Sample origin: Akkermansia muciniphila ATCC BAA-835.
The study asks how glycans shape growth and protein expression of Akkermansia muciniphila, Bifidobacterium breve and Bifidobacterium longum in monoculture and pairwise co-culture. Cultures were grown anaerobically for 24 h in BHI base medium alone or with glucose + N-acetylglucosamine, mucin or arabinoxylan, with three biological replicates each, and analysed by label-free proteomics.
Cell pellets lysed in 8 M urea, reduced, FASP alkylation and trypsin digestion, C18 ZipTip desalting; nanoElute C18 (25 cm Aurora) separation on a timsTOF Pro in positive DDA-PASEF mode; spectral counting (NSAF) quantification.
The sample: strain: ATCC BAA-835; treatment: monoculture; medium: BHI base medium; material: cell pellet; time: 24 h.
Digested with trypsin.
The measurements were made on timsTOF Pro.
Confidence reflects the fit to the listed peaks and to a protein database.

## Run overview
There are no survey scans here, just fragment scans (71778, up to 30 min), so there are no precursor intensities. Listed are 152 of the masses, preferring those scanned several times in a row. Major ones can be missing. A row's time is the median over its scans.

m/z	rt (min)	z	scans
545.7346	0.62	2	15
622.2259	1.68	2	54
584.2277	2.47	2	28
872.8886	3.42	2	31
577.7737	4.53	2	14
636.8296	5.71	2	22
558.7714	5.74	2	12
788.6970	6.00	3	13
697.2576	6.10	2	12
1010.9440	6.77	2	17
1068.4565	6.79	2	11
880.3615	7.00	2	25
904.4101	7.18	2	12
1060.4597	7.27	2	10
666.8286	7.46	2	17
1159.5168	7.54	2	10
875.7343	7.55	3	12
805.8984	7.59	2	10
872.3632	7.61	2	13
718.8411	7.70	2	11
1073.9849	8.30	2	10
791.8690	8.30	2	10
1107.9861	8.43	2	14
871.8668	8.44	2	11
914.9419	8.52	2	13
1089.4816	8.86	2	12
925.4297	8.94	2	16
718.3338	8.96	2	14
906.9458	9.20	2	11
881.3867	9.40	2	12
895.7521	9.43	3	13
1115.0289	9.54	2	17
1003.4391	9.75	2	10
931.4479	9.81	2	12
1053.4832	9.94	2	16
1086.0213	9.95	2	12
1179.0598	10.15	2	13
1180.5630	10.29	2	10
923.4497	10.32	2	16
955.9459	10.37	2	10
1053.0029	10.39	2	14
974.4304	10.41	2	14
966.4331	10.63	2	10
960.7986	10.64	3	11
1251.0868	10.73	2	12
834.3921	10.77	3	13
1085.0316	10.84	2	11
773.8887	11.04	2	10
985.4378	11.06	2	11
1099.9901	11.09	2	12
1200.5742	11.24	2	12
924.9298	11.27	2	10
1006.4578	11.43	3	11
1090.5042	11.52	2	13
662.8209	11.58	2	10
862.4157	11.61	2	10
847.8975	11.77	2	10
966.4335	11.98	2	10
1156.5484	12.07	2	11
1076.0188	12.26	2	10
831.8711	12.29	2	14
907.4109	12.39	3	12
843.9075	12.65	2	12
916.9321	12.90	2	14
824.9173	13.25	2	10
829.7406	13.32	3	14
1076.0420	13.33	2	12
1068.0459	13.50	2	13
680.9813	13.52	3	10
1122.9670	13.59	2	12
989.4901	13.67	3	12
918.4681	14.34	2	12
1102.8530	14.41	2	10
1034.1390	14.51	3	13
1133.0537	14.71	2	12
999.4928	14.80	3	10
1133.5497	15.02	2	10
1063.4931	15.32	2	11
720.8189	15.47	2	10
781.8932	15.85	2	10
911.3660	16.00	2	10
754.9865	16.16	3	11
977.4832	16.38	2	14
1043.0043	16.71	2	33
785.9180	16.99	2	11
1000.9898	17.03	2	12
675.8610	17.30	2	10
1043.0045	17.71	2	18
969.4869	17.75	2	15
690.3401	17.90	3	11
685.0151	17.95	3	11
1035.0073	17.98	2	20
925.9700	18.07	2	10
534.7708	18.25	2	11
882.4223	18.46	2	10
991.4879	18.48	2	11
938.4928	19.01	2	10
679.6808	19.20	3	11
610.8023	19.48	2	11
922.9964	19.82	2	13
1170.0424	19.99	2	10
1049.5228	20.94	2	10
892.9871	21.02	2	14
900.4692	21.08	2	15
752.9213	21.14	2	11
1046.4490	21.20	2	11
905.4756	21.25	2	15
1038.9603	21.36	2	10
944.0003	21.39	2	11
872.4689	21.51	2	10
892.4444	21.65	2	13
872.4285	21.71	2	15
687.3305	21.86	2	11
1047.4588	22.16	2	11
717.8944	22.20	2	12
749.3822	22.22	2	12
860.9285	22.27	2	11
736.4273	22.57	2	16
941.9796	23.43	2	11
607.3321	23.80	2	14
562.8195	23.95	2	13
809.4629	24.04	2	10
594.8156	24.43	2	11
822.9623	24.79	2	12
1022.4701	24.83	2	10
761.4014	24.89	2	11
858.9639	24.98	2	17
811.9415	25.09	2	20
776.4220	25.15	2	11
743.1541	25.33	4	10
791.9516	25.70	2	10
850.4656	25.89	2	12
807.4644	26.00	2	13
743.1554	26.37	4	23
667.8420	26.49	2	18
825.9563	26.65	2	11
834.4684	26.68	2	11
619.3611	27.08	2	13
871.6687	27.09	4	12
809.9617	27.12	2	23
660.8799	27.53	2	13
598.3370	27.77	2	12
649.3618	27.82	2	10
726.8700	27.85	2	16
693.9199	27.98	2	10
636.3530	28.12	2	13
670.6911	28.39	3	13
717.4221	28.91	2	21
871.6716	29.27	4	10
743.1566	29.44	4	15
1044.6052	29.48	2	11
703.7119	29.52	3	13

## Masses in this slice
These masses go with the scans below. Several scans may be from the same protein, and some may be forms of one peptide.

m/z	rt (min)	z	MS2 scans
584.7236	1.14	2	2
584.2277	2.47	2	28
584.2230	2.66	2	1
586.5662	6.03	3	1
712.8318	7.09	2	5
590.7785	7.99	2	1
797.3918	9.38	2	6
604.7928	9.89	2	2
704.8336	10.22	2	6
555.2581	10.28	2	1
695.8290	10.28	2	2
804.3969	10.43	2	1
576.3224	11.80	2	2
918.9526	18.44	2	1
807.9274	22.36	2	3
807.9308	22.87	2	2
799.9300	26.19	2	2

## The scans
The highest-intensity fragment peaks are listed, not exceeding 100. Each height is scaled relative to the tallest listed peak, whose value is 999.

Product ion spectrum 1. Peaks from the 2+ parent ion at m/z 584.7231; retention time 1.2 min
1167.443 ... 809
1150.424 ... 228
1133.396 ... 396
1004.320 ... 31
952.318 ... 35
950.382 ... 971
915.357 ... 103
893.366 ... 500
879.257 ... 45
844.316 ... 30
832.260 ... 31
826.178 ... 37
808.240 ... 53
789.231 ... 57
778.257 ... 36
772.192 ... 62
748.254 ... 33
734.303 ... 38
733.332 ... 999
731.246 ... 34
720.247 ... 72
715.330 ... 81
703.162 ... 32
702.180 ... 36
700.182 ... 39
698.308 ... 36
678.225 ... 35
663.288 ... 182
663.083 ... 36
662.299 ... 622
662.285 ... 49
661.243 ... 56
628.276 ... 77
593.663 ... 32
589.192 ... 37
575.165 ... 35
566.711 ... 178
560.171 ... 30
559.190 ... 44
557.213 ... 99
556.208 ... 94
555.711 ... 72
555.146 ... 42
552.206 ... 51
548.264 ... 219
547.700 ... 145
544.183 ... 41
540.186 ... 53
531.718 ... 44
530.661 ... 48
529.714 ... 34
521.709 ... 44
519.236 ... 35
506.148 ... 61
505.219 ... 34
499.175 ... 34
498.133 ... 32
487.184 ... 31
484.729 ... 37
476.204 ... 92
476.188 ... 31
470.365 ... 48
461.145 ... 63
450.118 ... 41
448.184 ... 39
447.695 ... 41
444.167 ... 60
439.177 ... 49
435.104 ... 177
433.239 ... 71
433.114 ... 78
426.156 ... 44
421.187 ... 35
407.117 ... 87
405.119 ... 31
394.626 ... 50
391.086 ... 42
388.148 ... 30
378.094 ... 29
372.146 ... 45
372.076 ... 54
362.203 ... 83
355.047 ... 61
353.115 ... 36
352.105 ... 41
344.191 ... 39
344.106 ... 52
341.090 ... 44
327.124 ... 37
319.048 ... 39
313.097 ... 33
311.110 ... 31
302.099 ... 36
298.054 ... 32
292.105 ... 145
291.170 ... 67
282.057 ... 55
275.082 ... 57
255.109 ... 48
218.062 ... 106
Peaks accounted for: 291.17 is y3; 362.20 is y4; 433.24 is y5; 548.26 is y6; 662.30 is y7; 893.37 is y9; 950.38 is y10; 555.71 is y11^2; 218.06 is b2; 275.08 is b3; 435.10 is b4; 506.15 is b5; 344.19 is y4-18; 715.33 is y8-18; 789.23 is b8-17; 1004.32 is b11-17; 407.12 is a4; 1167.44 is precursor; 461.15 is int(C[+57.0215]AND); 556.21 is y11^2 isotope
Top hit: GC[+57.0215]GC[+57.0215]ANDAASGK as its M+1 isotope (fairly high, 85%)
Source protein: Uncharacterized protein (Amuc_0883, B2UQI1)

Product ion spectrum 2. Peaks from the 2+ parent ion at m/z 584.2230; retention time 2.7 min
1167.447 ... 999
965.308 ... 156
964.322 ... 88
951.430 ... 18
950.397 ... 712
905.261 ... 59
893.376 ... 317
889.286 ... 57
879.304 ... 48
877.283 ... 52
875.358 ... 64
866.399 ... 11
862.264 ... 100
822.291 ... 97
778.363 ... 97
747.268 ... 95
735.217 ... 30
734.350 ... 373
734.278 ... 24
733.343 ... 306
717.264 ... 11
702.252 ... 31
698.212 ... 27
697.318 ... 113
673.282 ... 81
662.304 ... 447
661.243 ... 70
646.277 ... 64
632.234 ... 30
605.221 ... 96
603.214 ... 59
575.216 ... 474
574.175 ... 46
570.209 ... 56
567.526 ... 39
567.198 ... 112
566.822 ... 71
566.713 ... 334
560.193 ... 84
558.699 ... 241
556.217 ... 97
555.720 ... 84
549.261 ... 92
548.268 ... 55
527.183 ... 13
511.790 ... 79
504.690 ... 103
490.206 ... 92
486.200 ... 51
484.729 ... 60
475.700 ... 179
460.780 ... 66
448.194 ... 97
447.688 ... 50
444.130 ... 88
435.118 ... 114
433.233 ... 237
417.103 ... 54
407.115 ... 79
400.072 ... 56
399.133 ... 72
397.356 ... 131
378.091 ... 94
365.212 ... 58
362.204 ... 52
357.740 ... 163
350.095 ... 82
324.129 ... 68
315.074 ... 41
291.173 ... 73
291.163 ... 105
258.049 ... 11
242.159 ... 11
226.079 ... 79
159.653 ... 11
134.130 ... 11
Peaks accounted for: 291.16 is y3; 362.20 is y4; 433.23 is y5; 548.27 is y6; 662.30 is y7; 733.34 is y8; 893.38 is y9; 950.40 is y10; 475.70 is y10^2; 555.72 is y11^2; 435.12 is b4; 735.22 is b7; 877.28 is b9; 964.32 is b10; 875.36 is y9-18; 417.10 is b4-18; 407.12 is a4; 575.22 is precursor-18^2; 1167.45 is precursor; 378.09 is int(C[+57.0215]GC[+57.0215])
Top hit: GC[+57.0215]GC[+57.0215]ANDAASGK (fairly high, 90%)
Source protein: Uncharacterized protein (Amuc_0883, B2UQI1)

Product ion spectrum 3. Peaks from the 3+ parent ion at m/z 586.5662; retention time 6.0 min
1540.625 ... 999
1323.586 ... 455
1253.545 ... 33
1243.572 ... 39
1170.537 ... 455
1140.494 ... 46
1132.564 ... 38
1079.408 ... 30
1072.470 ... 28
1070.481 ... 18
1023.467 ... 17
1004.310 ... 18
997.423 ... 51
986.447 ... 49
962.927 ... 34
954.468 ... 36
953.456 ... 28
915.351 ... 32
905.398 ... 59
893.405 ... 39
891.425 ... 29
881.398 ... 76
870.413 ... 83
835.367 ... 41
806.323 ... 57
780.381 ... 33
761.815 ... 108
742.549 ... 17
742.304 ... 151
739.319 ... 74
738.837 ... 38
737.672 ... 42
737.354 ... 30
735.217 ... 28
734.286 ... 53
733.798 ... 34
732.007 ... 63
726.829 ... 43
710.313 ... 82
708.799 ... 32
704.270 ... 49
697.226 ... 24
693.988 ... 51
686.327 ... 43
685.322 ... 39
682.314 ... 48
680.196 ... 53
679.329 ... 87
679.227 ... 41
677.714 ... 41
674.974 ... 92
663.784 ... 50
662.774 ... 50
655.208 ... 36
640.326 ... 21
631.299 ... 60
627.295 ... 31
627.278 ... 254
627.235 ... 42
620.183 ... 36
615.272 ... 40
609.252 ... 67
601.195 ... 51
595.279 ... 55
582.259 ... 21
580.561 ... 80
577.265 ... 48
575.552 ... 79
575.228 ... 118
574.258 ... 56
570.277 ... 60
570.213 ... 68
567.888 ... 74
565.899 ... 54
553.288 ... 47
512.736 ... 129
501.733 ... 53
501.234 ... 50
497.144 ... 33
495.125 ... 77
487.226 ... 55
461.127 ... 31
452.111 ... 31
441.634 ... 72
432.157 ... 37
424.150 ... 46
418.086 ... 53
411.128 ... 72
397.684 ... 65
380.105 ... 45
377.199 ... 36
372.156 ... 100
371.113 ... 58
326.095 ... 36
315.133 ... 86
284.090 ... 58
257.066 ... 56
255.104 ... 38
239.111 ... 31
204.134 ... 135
Against scan 2, the neutral mass is about 590.25 Da heavier. Recurring here: that scan's b7. Moved by the same mass: scan 2's y3 to 881.40 (y8 here), y5 to 1023.47 (y10 here), y8 to 1323.59 (y13 here), y10 to 1540.63 (y15 here).
Peaks accounted for: 204.13 is y2; 609.25 is y5; 737.35 is y6; 397.68 is y7^2; 881.40 is y8; 1023.47 is y10; 1323.59 is y13; 742.30 is y14^2; 1540.63 is y15; 620.18 is b6; 735.22 is b7; 575.23 is b12^2; 710.31 is y14-64^2; 733.80 is y14-17^2; 761.82 is y15-18^2; 257.07 is b3-18; 1004.31 is b11-17; 704.27 is b14-18^2; 580.56 is precursor-18^3
Top hit: GC[+57.0215]GC[+57.0215]ANDAASGKM[+15.9949]EEGK (high, 99%)
Source protein: Uncharacterized protein (Amuc_0883, B2UQI1)

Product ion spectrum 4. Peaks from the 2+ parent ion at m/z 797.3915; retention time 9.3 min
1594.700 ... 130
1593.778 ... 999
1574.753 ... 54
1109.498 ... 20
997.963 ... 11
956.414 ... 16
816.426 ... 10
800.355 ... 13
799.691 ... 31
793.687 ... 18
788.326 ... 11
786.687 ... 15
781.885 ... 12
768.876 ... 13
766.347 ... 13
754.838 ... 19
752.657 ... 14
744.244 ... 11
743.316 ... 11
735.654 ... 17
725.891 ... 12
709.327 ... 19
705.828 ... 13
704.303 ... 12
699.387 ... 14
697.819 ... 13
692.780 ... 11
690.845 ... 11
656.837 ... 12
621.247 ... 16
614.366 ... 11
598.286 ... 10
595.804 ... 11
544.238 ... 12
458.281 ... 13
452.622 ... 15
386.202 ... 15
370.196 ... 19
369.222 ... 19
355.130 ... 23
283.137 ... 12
Peaks accounted for: 1109.50 is y10; 768.88 is y14^2; 386.20 is b4; 1593.78 is precursor
Top hit: GKEAVKDMAESVSDK (low, 60%)
Source protein: Uncharacterized protein (Amuc_0883, B2UQI1), if the peptide is right

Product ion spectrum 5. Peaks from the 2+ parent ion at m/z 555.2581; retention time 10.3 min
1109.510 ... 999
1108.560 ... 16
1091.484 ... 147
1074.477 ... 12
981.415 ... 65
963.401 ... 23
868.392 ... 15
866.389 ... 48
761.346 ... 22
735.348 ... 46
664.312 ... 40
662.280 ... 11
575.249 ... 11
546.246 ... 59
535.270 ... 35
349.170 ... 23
Peaks accounted for: 349.17 is y3; 535.27 is y5; 664.31 is y6; 735.35 is y7; 866.39 is y8; 981.42 is y9; 575.25 is b5; 662.28 is b6; 761.35 is b7; 963.40 is b9; 1109.51 is precursor
Top hit: KDMAESVSDK (high, 99%)
Source protein: Uncharacterized protein (Amuc_0883, B2UQI1)

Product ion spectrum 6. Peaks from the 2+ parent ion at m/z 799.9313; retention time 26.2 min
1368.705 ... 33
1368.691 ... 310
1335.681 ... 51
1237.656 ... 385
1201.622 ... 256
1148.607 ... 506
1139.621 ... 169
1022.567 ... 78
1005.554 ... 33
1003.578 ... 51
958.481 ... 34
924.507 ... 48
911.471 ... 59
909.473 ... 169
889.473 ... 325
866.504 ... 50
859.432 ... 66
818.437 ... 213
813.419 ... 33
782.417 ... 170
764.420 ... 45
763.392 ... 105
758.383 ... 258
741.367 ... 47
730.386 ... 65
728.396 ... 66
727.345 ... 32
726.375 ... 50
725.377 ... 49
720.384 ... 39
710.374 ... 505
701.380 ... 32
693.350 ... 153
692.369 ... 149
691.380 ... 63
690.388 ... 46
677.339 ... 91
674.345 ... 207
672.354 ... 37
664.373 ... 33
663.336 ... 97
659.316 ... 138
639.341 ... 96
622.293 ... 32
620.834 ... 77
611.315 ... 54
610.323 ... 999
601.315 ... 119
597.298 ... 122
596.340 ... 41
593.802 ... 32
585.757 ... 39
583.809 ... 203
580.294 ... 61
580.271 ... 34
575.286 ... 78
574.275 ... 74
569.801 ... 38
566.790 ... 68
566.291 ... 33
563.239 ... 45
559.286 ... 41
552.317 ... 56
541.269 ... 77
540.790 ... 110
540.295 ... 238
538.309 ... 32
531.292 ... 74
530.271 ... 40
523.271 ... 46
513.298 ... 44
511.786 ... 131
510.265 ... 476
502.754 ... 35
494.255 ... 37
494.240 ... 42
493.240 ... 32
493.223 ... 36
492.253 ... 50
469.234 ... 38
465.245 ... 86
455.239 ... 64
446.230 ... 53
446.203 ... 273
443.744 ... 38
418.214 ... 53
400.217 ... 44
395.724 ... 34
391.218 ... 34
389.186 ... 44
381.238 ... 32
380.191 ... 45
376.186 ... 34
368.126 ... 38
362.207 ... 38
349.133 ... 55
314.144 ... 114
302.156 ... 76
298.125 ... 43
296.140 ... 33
Peaks accounted for: 362.21 is y3; 690.39 is y7; 818.44 is y8; 889.47 is y9; 314.14 is b3; 510.27 is b5; 597.30 is b6; 710.37 is b7; 909.47 is b9; 1022.57 is b10; 1237.66 is b13; 1368.69 is b14; 559.29 is y6-18; 296.14 is b3-18; 492.25 is b5-18; 493.24 is b5-17; 580.27 is b6-17; 692.37 is b7-18; 693.35 is b7-17; 763.39 is b8-18; 1005.55 is b10-17; 1148.61 is b12-18; 389.19 is int(SAMV); 400.22 is int(SIAQ); 596.34 is int(PVSIAQ)
Top hit: QANPVSIAQLGSAMVL (high, 99%)
Source protein: Beta-lactamase domain protein (Amuc_0238, B2UMD2)

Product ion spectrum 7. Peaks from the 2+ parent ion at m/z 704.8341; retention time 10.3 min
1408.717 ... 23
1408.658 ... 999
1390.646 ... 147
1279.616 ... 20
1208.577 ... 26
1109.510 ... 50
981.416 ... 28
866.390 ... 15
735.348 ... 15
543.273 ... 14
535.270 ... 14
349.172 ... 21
Relative to scan 5, this peptide measures about 299.15 Da heavier. Shared peaks include scan 5's y3, y5, y7, y8 and y9.
Peaks accounted for: 349.17 is y3; 535.27 is y5; 735.35 is y7; 866.39 is y8; 981.42 is y9; 1109.51 is y10; 1208.58 is y11; 1279.62 is y12; 543.27 is b5; 1408.66 is precursor
Top hit: EAVKDMAESVSDK (fairly high, 90%)
Source protein: Uncharacterized protein (Amuc_0883, B2UQI1)

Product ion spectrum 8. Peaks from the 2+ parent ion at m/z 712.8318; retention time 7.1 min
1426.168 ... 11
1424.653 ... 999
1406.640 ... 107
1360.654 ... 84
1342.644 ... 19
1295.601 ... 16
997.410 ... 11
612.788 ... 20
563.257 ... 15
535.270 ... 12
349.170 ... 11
Relative to scan 7, the neutral mass is about 16.00 Da heavier. Shared peaks include scan 7's y3 and y5. Shifted by that mass: that scan's y9 to 997.41, y12 to 1295.60.
Peaks accounted for: 349.17 is y3; 535.27 is y5; 997.41 is y9; 563.26 is y10^2; 612.79 is y11^2; 1295.60 is y12; 1424.65 is precursor
Top hit: EAVKDM[+15.9949]AESVSDK (fairly high, 90%)
Source protein: Uncharacterized protein (Amuc_0883, B2UQI1)

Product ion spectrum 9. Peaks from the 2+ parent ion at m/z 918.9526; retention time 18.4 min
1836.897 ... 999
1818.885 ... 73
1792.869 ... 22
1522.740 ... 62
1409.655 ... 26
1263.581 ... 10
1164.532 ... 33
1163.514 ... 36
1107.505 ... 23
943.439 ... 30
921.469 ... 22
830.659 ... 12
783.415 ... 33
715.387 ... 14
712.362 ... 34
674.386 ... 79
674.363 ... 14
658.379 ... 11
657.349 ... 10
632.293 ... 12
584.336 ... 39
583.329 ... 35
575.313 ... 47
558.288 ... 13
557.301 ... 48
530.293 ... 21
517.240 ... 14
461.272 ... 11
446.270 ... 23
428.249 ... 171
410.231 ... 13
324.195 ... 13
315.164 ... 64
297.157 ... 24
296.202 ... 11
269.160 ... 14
Peaks accounted for: 446.27 is y4; 583.33 is y5; 712.36 is y6; 783.42 is y7; 943.44 is y8; 1163.51 is y10; 1409.66 is y12; 1522.74 is y13; 315.16 is b3; 428.25 is b4; 575.31 is b5; 674.39 is b6; 297.16 is b3-18; 557.30 is b5-18; 558.29 is b5-17; 657.35 is b6-17; 1836.90 is precursor; 461.27 is int(TVLF)
Top hit: NTVLFVGYC[+57.0215]AEHTLGR (high, 99%)
Source protein: Beta-lactamase domain protein (Amuc_0238, B2UMD2)

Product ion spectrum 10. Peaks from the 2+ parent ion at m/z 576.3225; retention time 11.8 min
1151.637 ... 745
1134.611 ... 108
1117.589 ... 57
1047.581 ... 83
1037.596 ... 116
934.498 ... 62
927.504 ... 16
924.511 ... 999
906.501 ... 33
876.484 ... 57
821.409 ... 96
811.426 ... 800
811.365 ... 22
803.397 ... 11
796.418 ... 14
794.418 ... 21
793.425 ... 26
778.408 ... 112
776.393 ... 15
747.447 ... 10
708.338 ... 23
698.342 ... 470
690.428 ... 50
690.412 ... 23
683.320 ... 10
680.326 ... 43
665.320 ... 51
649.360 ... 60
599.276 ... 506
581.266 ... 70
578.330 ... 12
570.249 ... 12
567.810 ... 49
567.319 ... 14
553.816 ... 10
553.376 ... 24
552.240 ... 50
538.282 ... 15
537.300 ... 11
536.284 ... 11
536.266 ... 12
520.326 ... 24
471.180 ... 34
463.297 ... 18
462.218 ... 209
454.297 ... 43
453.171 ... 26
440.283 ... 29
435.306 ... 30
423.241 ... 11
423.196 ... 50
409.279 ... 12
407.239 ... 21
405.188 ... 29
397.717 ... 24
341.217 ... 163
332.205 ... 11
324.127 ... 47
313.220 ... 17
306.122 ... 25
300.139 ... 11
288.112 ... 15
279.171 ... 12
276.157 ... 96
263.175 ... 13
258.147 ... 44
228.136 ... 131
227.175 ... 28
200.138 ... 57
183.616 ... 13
Peaks accounted for: 276.16 is y2; 462.22 is y4; 599.28 is y5; 300.14 is y5^2; 698.34 is y6; 811.43 is y7; 924.51 is y8; 1037.60 is y9; 228.14 is b2; 341.22 is b3; 454.30 is b4; 553.38 is b5; 690.43 is b6; 747.45 is b7; 876.48 is b8; 258.15 is y2-18; 581.27 is y5-18; 680.33 is y6-18; 793.43 is y7-18; 906.50 is y8-18; 200.14 is a2; 313.22 is a3; 567.32 is precursor-18^2; 567.81 is precursor-17^2; 1151.64 is precursor; 227.18 is int(II); 324.13 is int(HGE); 407.24 is int(LVHG); 423.20 is int(VHGE); 453.17 is int(HGEE); 463.30 is int(ILVH)
Top hit: NIILVHGEEK (high, 99%)
Source protein: Beta-lactamase domain protein (Amuc_0238, B2UMD2)

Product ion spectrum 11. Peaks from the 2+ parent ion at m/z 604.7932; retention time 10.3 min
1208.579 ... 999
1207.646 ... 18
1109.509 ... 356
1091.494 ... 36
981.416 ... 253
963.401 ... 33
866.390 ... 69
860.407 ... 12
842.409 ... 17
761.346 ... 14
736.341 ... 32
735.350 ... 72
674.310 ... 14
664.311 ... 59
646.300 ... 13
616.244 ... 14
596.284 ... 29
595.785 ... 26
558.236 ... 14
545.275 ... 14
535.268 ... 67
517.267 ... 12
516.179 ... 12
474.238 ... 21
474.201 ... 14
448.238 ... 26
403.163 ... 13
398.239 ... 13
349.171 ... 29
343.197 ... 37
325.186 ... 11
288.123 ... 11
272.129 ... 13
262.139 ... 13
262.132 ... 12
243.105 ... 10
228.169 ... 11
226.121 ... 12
Against scan 5, the neutral mass is about 99.07 Da heavier. The peaks in common include scan 5's y3, y5, y6, y7, y8 and y9. Shifted by that mass: that scan's b5 to 674.31 (b6 here), b6 to 761.35 (b7 here), b7 to 860.41 (b8 here).
Peaks accounted for: 262.14 is y2; 349.17 is y3; 448.24 is y4; 535.27 is y5; 664.31 is y6; 735.35 is y7; 866.39 is y8; 981.42 is y9; 1109.51 is y10; 228.17 is b2; 343.20 is b3; 474.24 is b4; 545.28 is b5; 674.31 is b6; 761.35 is b7; 860.41 is b8; 646.30 is y6-18; 963.40 is y9-18; 1091.49 is y10-18; 325.19 is b3-18; 842.41 is b8-18; 595.79 is precursor-18^2; 596.28 is precursor-17^2; 1208.58 is precursor
Top hit: VKDMAESVSDK (high, 99%)
Source protein: Uncharacterized protein (Amuc_0883, B2UQI1)

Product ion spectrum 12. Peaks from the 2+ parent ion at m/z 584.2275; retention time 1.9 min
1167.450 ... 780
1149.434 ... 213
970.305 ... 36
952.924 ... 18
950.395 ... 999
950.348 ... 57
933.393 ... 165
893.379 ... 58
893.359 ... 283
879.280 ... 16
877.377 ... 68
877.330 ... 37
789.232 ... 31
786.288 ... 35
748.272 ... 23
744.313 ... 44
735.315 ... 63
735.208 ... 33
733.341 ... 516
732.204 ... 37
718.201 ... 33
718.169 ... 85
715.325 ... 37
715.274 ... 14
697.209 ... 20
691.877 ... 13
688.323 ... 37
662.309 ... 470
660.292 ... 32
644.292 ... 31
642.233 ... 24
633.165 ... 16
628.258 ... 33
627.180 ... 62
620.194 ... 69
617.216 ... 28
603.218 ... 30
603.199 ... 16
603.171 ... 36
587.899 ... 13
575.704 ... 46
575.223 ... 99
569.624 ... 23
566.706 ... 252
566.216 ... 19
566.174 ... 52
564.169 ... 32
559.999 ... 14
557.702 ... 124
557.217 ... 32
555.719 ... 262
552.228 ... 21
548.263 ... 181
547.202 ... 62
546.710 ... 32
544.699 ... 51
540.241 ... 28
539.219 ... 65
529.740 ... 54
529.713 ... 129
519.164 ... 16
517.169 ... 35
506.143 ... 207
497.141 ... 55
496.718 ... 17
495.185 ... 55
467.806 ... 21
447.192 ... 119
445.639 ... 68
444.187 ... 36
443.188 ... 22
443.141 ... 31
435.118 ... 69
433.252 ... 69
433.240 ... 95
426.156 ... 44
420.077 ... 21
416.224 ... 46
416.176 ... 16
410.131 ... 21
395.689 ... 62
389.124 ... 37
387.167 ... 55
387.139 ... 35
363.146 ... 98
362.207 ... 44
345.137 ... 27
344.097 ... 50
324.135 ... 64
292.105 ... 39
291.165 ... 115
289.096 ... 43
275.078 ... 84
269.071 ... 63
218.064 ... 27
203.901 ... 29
The same precursor as scan 2. The peaks in common include scan 2's y4, y5, y6, y7, y8, y9, y10 and y11^2.
Peaks accounted for: 291.17 is y3; 362.21 is y4; 433.24 is y5; 548.26 is y6; 662.31 is y7; 733.34 is y8; 893.38 is y9; 447.19 is y9^2; 950.40 is y10; 555.72 is y11^2; 218.06 is b2; 275.08 is b3; 435.12 is b4; 506.14 is b5; 620.19 is b6; 735.21 is b7; 644.29 is y7-18; 715.33 is y8-18; 546.71 is y11-18^2; 547.20 is y11-17^2; 603.17 is b6-17; 718.20 is b7-17; 789.23 is b8-17; 575.22 is precursor-18^2; 1167.45 is precursor; 289.10 is int(GC[+57.0215]A)
Top hit: GC[+57.0215]GC[+57.0215]ANDAASGK (high, 99%)
Source protein: Uncharacterized protein (Amuc_0883, B2UQI1)

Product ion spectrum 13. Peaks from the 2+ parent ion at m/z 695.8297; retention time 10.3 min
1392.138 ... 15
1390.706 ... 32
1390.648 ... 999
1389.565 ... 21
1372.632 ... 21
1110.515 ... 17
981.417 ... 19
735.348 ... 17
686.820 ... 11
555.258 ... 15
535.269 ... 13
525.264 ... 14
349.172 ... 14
Peaks accounted for: 349.17 is y3; 535.27 is y5; 735.35 is y7; 981.42 is y9; 555.26 is y10^2; 525.26 is b5; 686.82 is precursor-18^2; 1390.65 is precursor
Top hit: [-18.0106]-EAVKDMAESVSDK (very low, 35%)
Source protein: Uncharacterized protein (Amuc_0883, B2UQI1), if the peptide is right

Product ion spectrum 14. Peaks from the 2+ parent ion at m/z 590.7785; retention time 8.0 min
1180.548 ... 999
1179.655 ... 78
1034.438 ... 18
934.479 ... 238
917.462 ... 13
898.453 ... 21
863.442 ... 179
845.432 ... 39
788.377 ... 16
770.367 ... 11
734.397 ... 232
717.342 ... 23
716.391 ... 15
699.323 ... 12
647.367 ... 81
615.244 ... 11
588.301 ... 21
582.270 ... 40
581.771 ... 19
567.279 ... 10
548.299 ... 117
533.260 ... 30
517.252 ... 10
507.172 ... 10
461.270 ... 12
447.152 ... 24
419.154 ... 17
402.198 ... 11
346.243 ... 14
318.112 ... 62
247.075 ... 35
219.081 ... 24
Peaks accounted for: 346.24 is y3; 461.27 is y4; 548.30 is y5; 647.37 is y6; 734.40 is y7; 863.44 is y8; 934.48 is y9; 533.26 is y10^2; 247.08 is b2; 318.11 is b3; 447.15 is b4; 1034.44 is b10; 716.39 is y7-18; 845.43 is y8-18; 917.46 is y9-17; 615.24 is b6-18; 219.08 is a2; 419.15 is a4; 581.77 is precursor-18^2; 582.27 is precursor-17^2; 1180.55 is precursor; 402.20 is int(SDKA)
Top hit: DMAESVSDKAK (high, 99%)
Source protein: Uncharacterized protein (Amuc_0883, B2UQI1)

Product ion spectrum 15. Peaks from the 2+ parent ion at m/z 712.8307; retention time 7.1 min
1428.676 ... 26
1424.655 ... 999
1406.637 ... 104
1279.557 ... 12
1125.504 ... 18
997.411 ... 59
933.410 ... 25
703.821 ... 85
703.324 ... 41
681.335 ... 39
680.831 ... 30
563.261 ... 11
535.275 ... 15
Same precursor as scan 8 and at about the same time. Shared peaks include scan 8's y5, y9 and y10^2.
Peaks accounted for: 535.28 is y5; 997.41 is y9; 1125.50 is y10; 563.26 is y10^2; 933.41 is y9-64; 680.83 is precursor-64^2; 703.82 is precursor-18^2; 1424.66 is precursor; 681.34 is precursor-64^2 isotope
Top hit: EAVKDM[+15.9949]AESVSDK (fairly high, 90%)
Source protein: Uncharacterized protein (Amuc_0883, B2UQI1)

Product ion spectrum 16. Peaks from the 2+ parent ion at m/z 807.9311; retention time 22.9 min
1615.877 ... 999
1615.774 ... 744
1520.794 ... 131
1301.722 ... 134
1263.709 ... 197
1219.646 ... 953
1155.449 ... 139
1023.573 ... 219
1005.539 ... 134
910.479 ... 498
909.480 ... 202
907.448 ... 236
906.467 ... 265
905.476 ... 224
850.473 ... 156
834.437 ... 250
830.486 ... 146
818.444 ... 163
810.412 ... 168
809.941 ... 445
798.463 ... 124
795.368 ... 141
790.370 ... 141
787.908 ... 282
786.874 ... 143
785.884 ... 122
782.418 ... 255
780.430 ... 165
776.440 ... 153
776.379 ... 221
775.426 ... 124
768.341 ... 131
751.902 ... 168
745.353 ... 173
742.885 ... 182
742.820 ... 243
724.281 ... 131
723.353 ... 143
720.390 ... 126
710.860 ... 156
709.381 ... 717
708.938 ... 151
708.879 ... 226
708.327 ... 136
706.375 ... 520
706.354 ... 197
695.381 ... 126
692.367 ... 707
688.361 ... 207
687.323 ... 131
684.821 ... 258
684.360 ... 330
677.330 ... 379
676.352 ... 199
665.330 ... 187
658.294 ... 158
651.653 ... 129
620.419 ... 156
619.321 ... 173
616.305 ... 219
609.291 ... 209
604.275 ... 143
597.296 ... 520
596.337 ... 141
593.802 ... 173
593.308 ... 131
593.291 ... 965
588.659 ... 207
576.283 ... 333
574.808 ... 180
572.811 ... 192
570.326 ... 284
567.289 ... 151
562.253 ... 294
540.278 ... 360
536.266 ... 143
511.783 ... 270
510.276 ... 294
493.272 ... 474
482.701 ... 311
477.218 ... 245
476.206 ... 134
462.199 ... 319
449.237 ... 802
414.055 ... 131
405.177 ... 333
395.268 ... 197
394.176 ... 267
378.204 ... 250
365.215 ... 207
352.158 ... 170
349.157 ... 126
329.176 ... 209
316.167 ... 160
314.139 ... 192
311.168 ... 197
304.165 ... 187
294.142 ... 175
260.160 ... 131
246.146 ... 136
Against scan 6, the neutral mass is about 16.00 Da heavier. The peaks in common include scan 6's b5, b6 and b9. Moved by the same mass: that scan's y3 to 378.20, y7 to 706.38, y8 to 834.44, y9 to 905.48.
Peaks accounted for: 378.20 is y3; 449.24 is y4; 536.27 is y5; 593.29 is y6; 706.38 is y7; 834.44 is y8; 905.48 is y9; 1301.72 is y13; 510.28 is b5; 597.30 is b6; 909.48 is b9; 688.36 is y7-18; 394.18 is b4-17; 692.37 is b7-18; 1005.54 is b10-17; 1219.65 is b13-18; 311.17 is int(NPV); 405.18 is int(SAM[+15.9949]V); 596.34 is int(PVSIAQ)
Top hit: QANPVSIAQLGSAM[+15.9949]VL (fairly high, 85%); AQNPVSIAQLGSAM[+15.9949]VL (very low, 10%)
The peaks leave doubt about the order of one residue pair.
Source protein: Beta-lactamase domain protein (Amuc_0238, B2UMD2)

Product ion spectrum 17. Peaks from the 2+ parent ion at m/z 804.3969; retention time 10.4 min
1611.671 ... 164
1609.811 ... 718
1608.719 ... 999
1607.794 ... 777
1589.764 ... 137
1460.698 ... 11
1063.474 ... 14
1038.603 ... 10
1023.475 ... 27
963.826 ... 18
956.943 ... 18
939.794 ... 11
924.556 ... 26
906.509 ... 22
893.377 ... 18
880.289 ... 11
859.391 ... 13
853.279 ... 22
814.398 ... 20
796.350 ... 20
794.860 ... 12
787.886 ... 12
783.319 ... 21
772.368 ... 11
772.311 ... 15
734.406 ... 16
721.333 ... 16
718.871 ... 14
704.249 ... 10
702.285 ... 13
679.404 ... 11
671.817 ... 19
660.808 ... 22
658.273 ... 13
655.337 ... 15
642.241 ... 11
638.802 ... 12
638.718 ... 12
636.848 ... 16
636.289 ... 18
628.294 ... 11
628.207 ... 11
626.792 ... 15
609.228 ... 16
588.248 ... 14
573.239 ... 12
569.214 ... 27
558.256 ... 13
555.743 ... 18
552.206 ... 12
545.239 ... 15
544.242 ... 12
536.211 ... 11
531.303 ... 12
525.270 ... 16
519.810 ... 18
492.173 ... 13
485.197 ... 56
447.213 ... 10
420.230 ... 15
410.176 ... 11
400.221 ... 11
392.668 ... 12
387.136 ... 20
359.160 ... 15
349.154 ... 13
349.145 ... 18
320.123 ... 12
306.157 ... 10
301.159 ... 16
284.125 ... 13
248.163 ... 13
Peaks accounted for: 734.41 is y7; 525.27 is b5-18; 1607.79 is precursor
Top hit: EAVKDMAESVSDKAK (low, 60%)
Source protein: Uncharacterized protein (Amuc_0883, B2UQI1), if the peptide is right

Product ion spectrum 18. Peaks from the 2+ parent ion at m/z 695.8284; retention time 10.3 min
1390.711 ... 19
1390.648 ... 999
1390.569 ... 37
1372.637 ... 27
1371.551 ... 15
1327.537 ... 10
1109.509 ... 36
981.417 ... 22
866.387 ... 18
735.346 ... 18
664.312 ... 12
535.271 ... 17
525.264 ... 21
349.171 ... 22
Peaks accounted for: 349.17 is y3; 535.27 is y5; 664.31 is y6; 735.35 is y7; 866.39 is y8; 981.42 is y9; 1109.51 is y10; 525.26 is b5; 1390.65 is precursor
Top hit: [-18.0106]-EAVKDMAESVSDK (very low, 35%)
Source protein: Uncharacterized protein (Amuc_0883, B2UQI1), if the peptide is right

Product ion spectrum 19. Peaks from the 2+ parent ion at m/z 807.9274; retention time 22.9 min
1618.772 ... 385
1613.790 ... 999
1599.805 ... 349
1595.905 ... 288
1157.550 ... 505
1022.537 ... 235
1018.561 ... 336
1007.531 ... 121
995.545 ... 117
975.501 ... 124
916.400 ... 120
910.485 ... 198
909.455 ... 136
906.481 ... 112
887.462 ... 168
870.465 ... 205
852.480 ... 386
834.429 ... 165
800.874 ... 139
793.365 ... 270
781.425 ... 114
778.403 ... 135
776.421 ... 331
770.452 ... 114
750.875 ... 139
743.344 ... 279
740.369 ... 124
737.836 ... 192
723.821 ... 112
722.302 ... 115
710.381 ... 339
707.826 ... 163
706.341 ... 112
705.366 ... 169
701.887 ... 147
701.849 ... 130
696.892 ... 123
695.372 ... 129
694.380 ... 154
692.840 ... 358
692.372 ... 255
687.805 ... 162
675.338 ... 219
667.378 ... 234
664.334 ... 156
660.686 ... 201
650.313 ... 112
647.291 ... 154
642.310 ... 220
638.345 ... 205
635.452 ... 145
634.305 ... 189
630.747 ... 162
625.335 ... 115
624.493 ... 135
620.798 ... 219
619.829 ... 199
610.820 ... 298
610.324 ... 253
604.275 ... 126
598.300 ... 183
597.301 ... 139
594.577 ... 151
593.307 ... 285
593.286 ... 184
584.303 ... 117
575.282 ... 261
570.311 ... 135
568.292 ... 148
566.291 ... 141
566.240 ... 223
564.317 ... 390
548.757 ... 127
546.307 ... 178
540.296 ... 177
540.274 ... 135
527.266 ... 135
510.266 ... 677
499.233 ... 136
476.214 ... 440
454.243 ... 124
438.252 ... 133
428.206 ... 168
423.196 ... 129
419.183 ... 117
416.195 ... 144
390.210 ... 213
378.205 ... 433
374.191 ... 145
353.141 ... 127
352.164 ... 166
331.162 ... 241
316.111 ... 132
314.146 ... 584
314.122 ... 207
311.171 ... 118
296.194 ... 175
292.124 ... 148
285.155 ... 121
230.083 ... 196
Peaks accounted for: 378.21 is y3; 593.29 is y6; 834.43 is y8; 1018.56 is y10; 314.15 is b3; 510.27 is b5; 597.30 is b6; 710.38 is b7; 781.43 is b8; 575.28 is y6-18; 887.46 is y9-18; 692.37 is b7-18
Top hit: AQNPVSIAQLGSAM[+15.9949]VL (low, 55%); QANPVSIAQLGSAM[+15.9949]VL (very low, 20%)
The peaks leave doubt about the order of one residue pair.

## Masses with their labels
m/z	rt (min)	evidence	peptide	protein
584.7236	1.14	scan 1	GC[+57.0215]GC[+57.0215]ANDAASGK as its M+1 isotope	Uncharacterized protein (B2UQI1)
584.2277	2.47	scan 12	GC[+57.0215]GC[+57.0215]ANDAASGK	Uncharacterized protein (B2UQI1)
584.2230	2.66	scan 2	GC[+57.0215]GC[+57.0215]ANDAASGK	Uncharacterized protein (B2UQI1)
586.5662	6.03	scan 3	GC[+57.0215]GC[+57.0215]ANDAASGKM[+15.9949]EEGK	Uncharacterized protein (B2UQI1)
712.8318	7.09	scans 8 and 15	EAVKDM[+15.9949]AESVSDK	Uncharacterized protein (B2UQI1)
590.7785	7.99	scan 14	DMAESVSDKAK	Uncharacterized protein (B2UQI1)
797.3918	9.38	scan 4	GKEAVKDMAESVSDK (uncertain)	Uncharacterized protein (B2UQI1), if the peptide is right
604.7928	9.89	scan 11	VKDMAESVSDK	Uncharacterized protein (B2UQI1)
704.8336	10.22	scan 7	EAVKDMAESVSDK	Uncharacterized protein (B2UQI1)
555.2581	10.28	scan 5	KDMAESVSDK	Uncharacterized protein (B2UQI1)
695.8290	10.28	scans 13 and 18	[-18.0106]-EAVKDMAESVSDK (only a guess)	Uncharacterized protein (B2UQI1), if the peptide is right
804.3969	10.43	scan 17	EAVKDMAESVSDKAK (uncertain)	Uncharacterized protein (B2UQI1), if the peptide is right
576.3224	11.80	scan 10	NIILVHGEEK	Beta-lactamase domain protein (B2UMD2)
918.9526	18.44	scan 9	NTVLFVGYC[+57.0215]AEHTLGR	Beta-lactamase domain protein (B2UMD2)
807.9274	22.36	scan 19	AQNPVSIAQLGSAM[+15.9949]VL (uncertain)	-
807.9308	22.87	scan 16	QANPVSIAQLGSAM[+15.9949]VL	Beta-lactamase domain protein (B2UMD2)
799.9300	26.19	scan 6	QANPVSIAQLGSAMVL	Beta-lactamase domain protein (B2UMD2)

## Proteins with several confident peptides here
- Scans 1, 2, 3, 5, 7, 8, 11, 12, 14 and 15: 6 peptides of Uncharacterized protein (Amuc_0883, B2UQI1). These scans cover residues 11-27 and 39-53 of its 62 residues. Scans 4, 13, 17 and 18 may belong here too.
- Scans 6, 9, 10 and 16: 3 peptides of Beta-lactamase domain protein (Amuc_0238, B2UMD2). These scans cover residues 366-381, 431-440 and 453-468 of its 468 residues.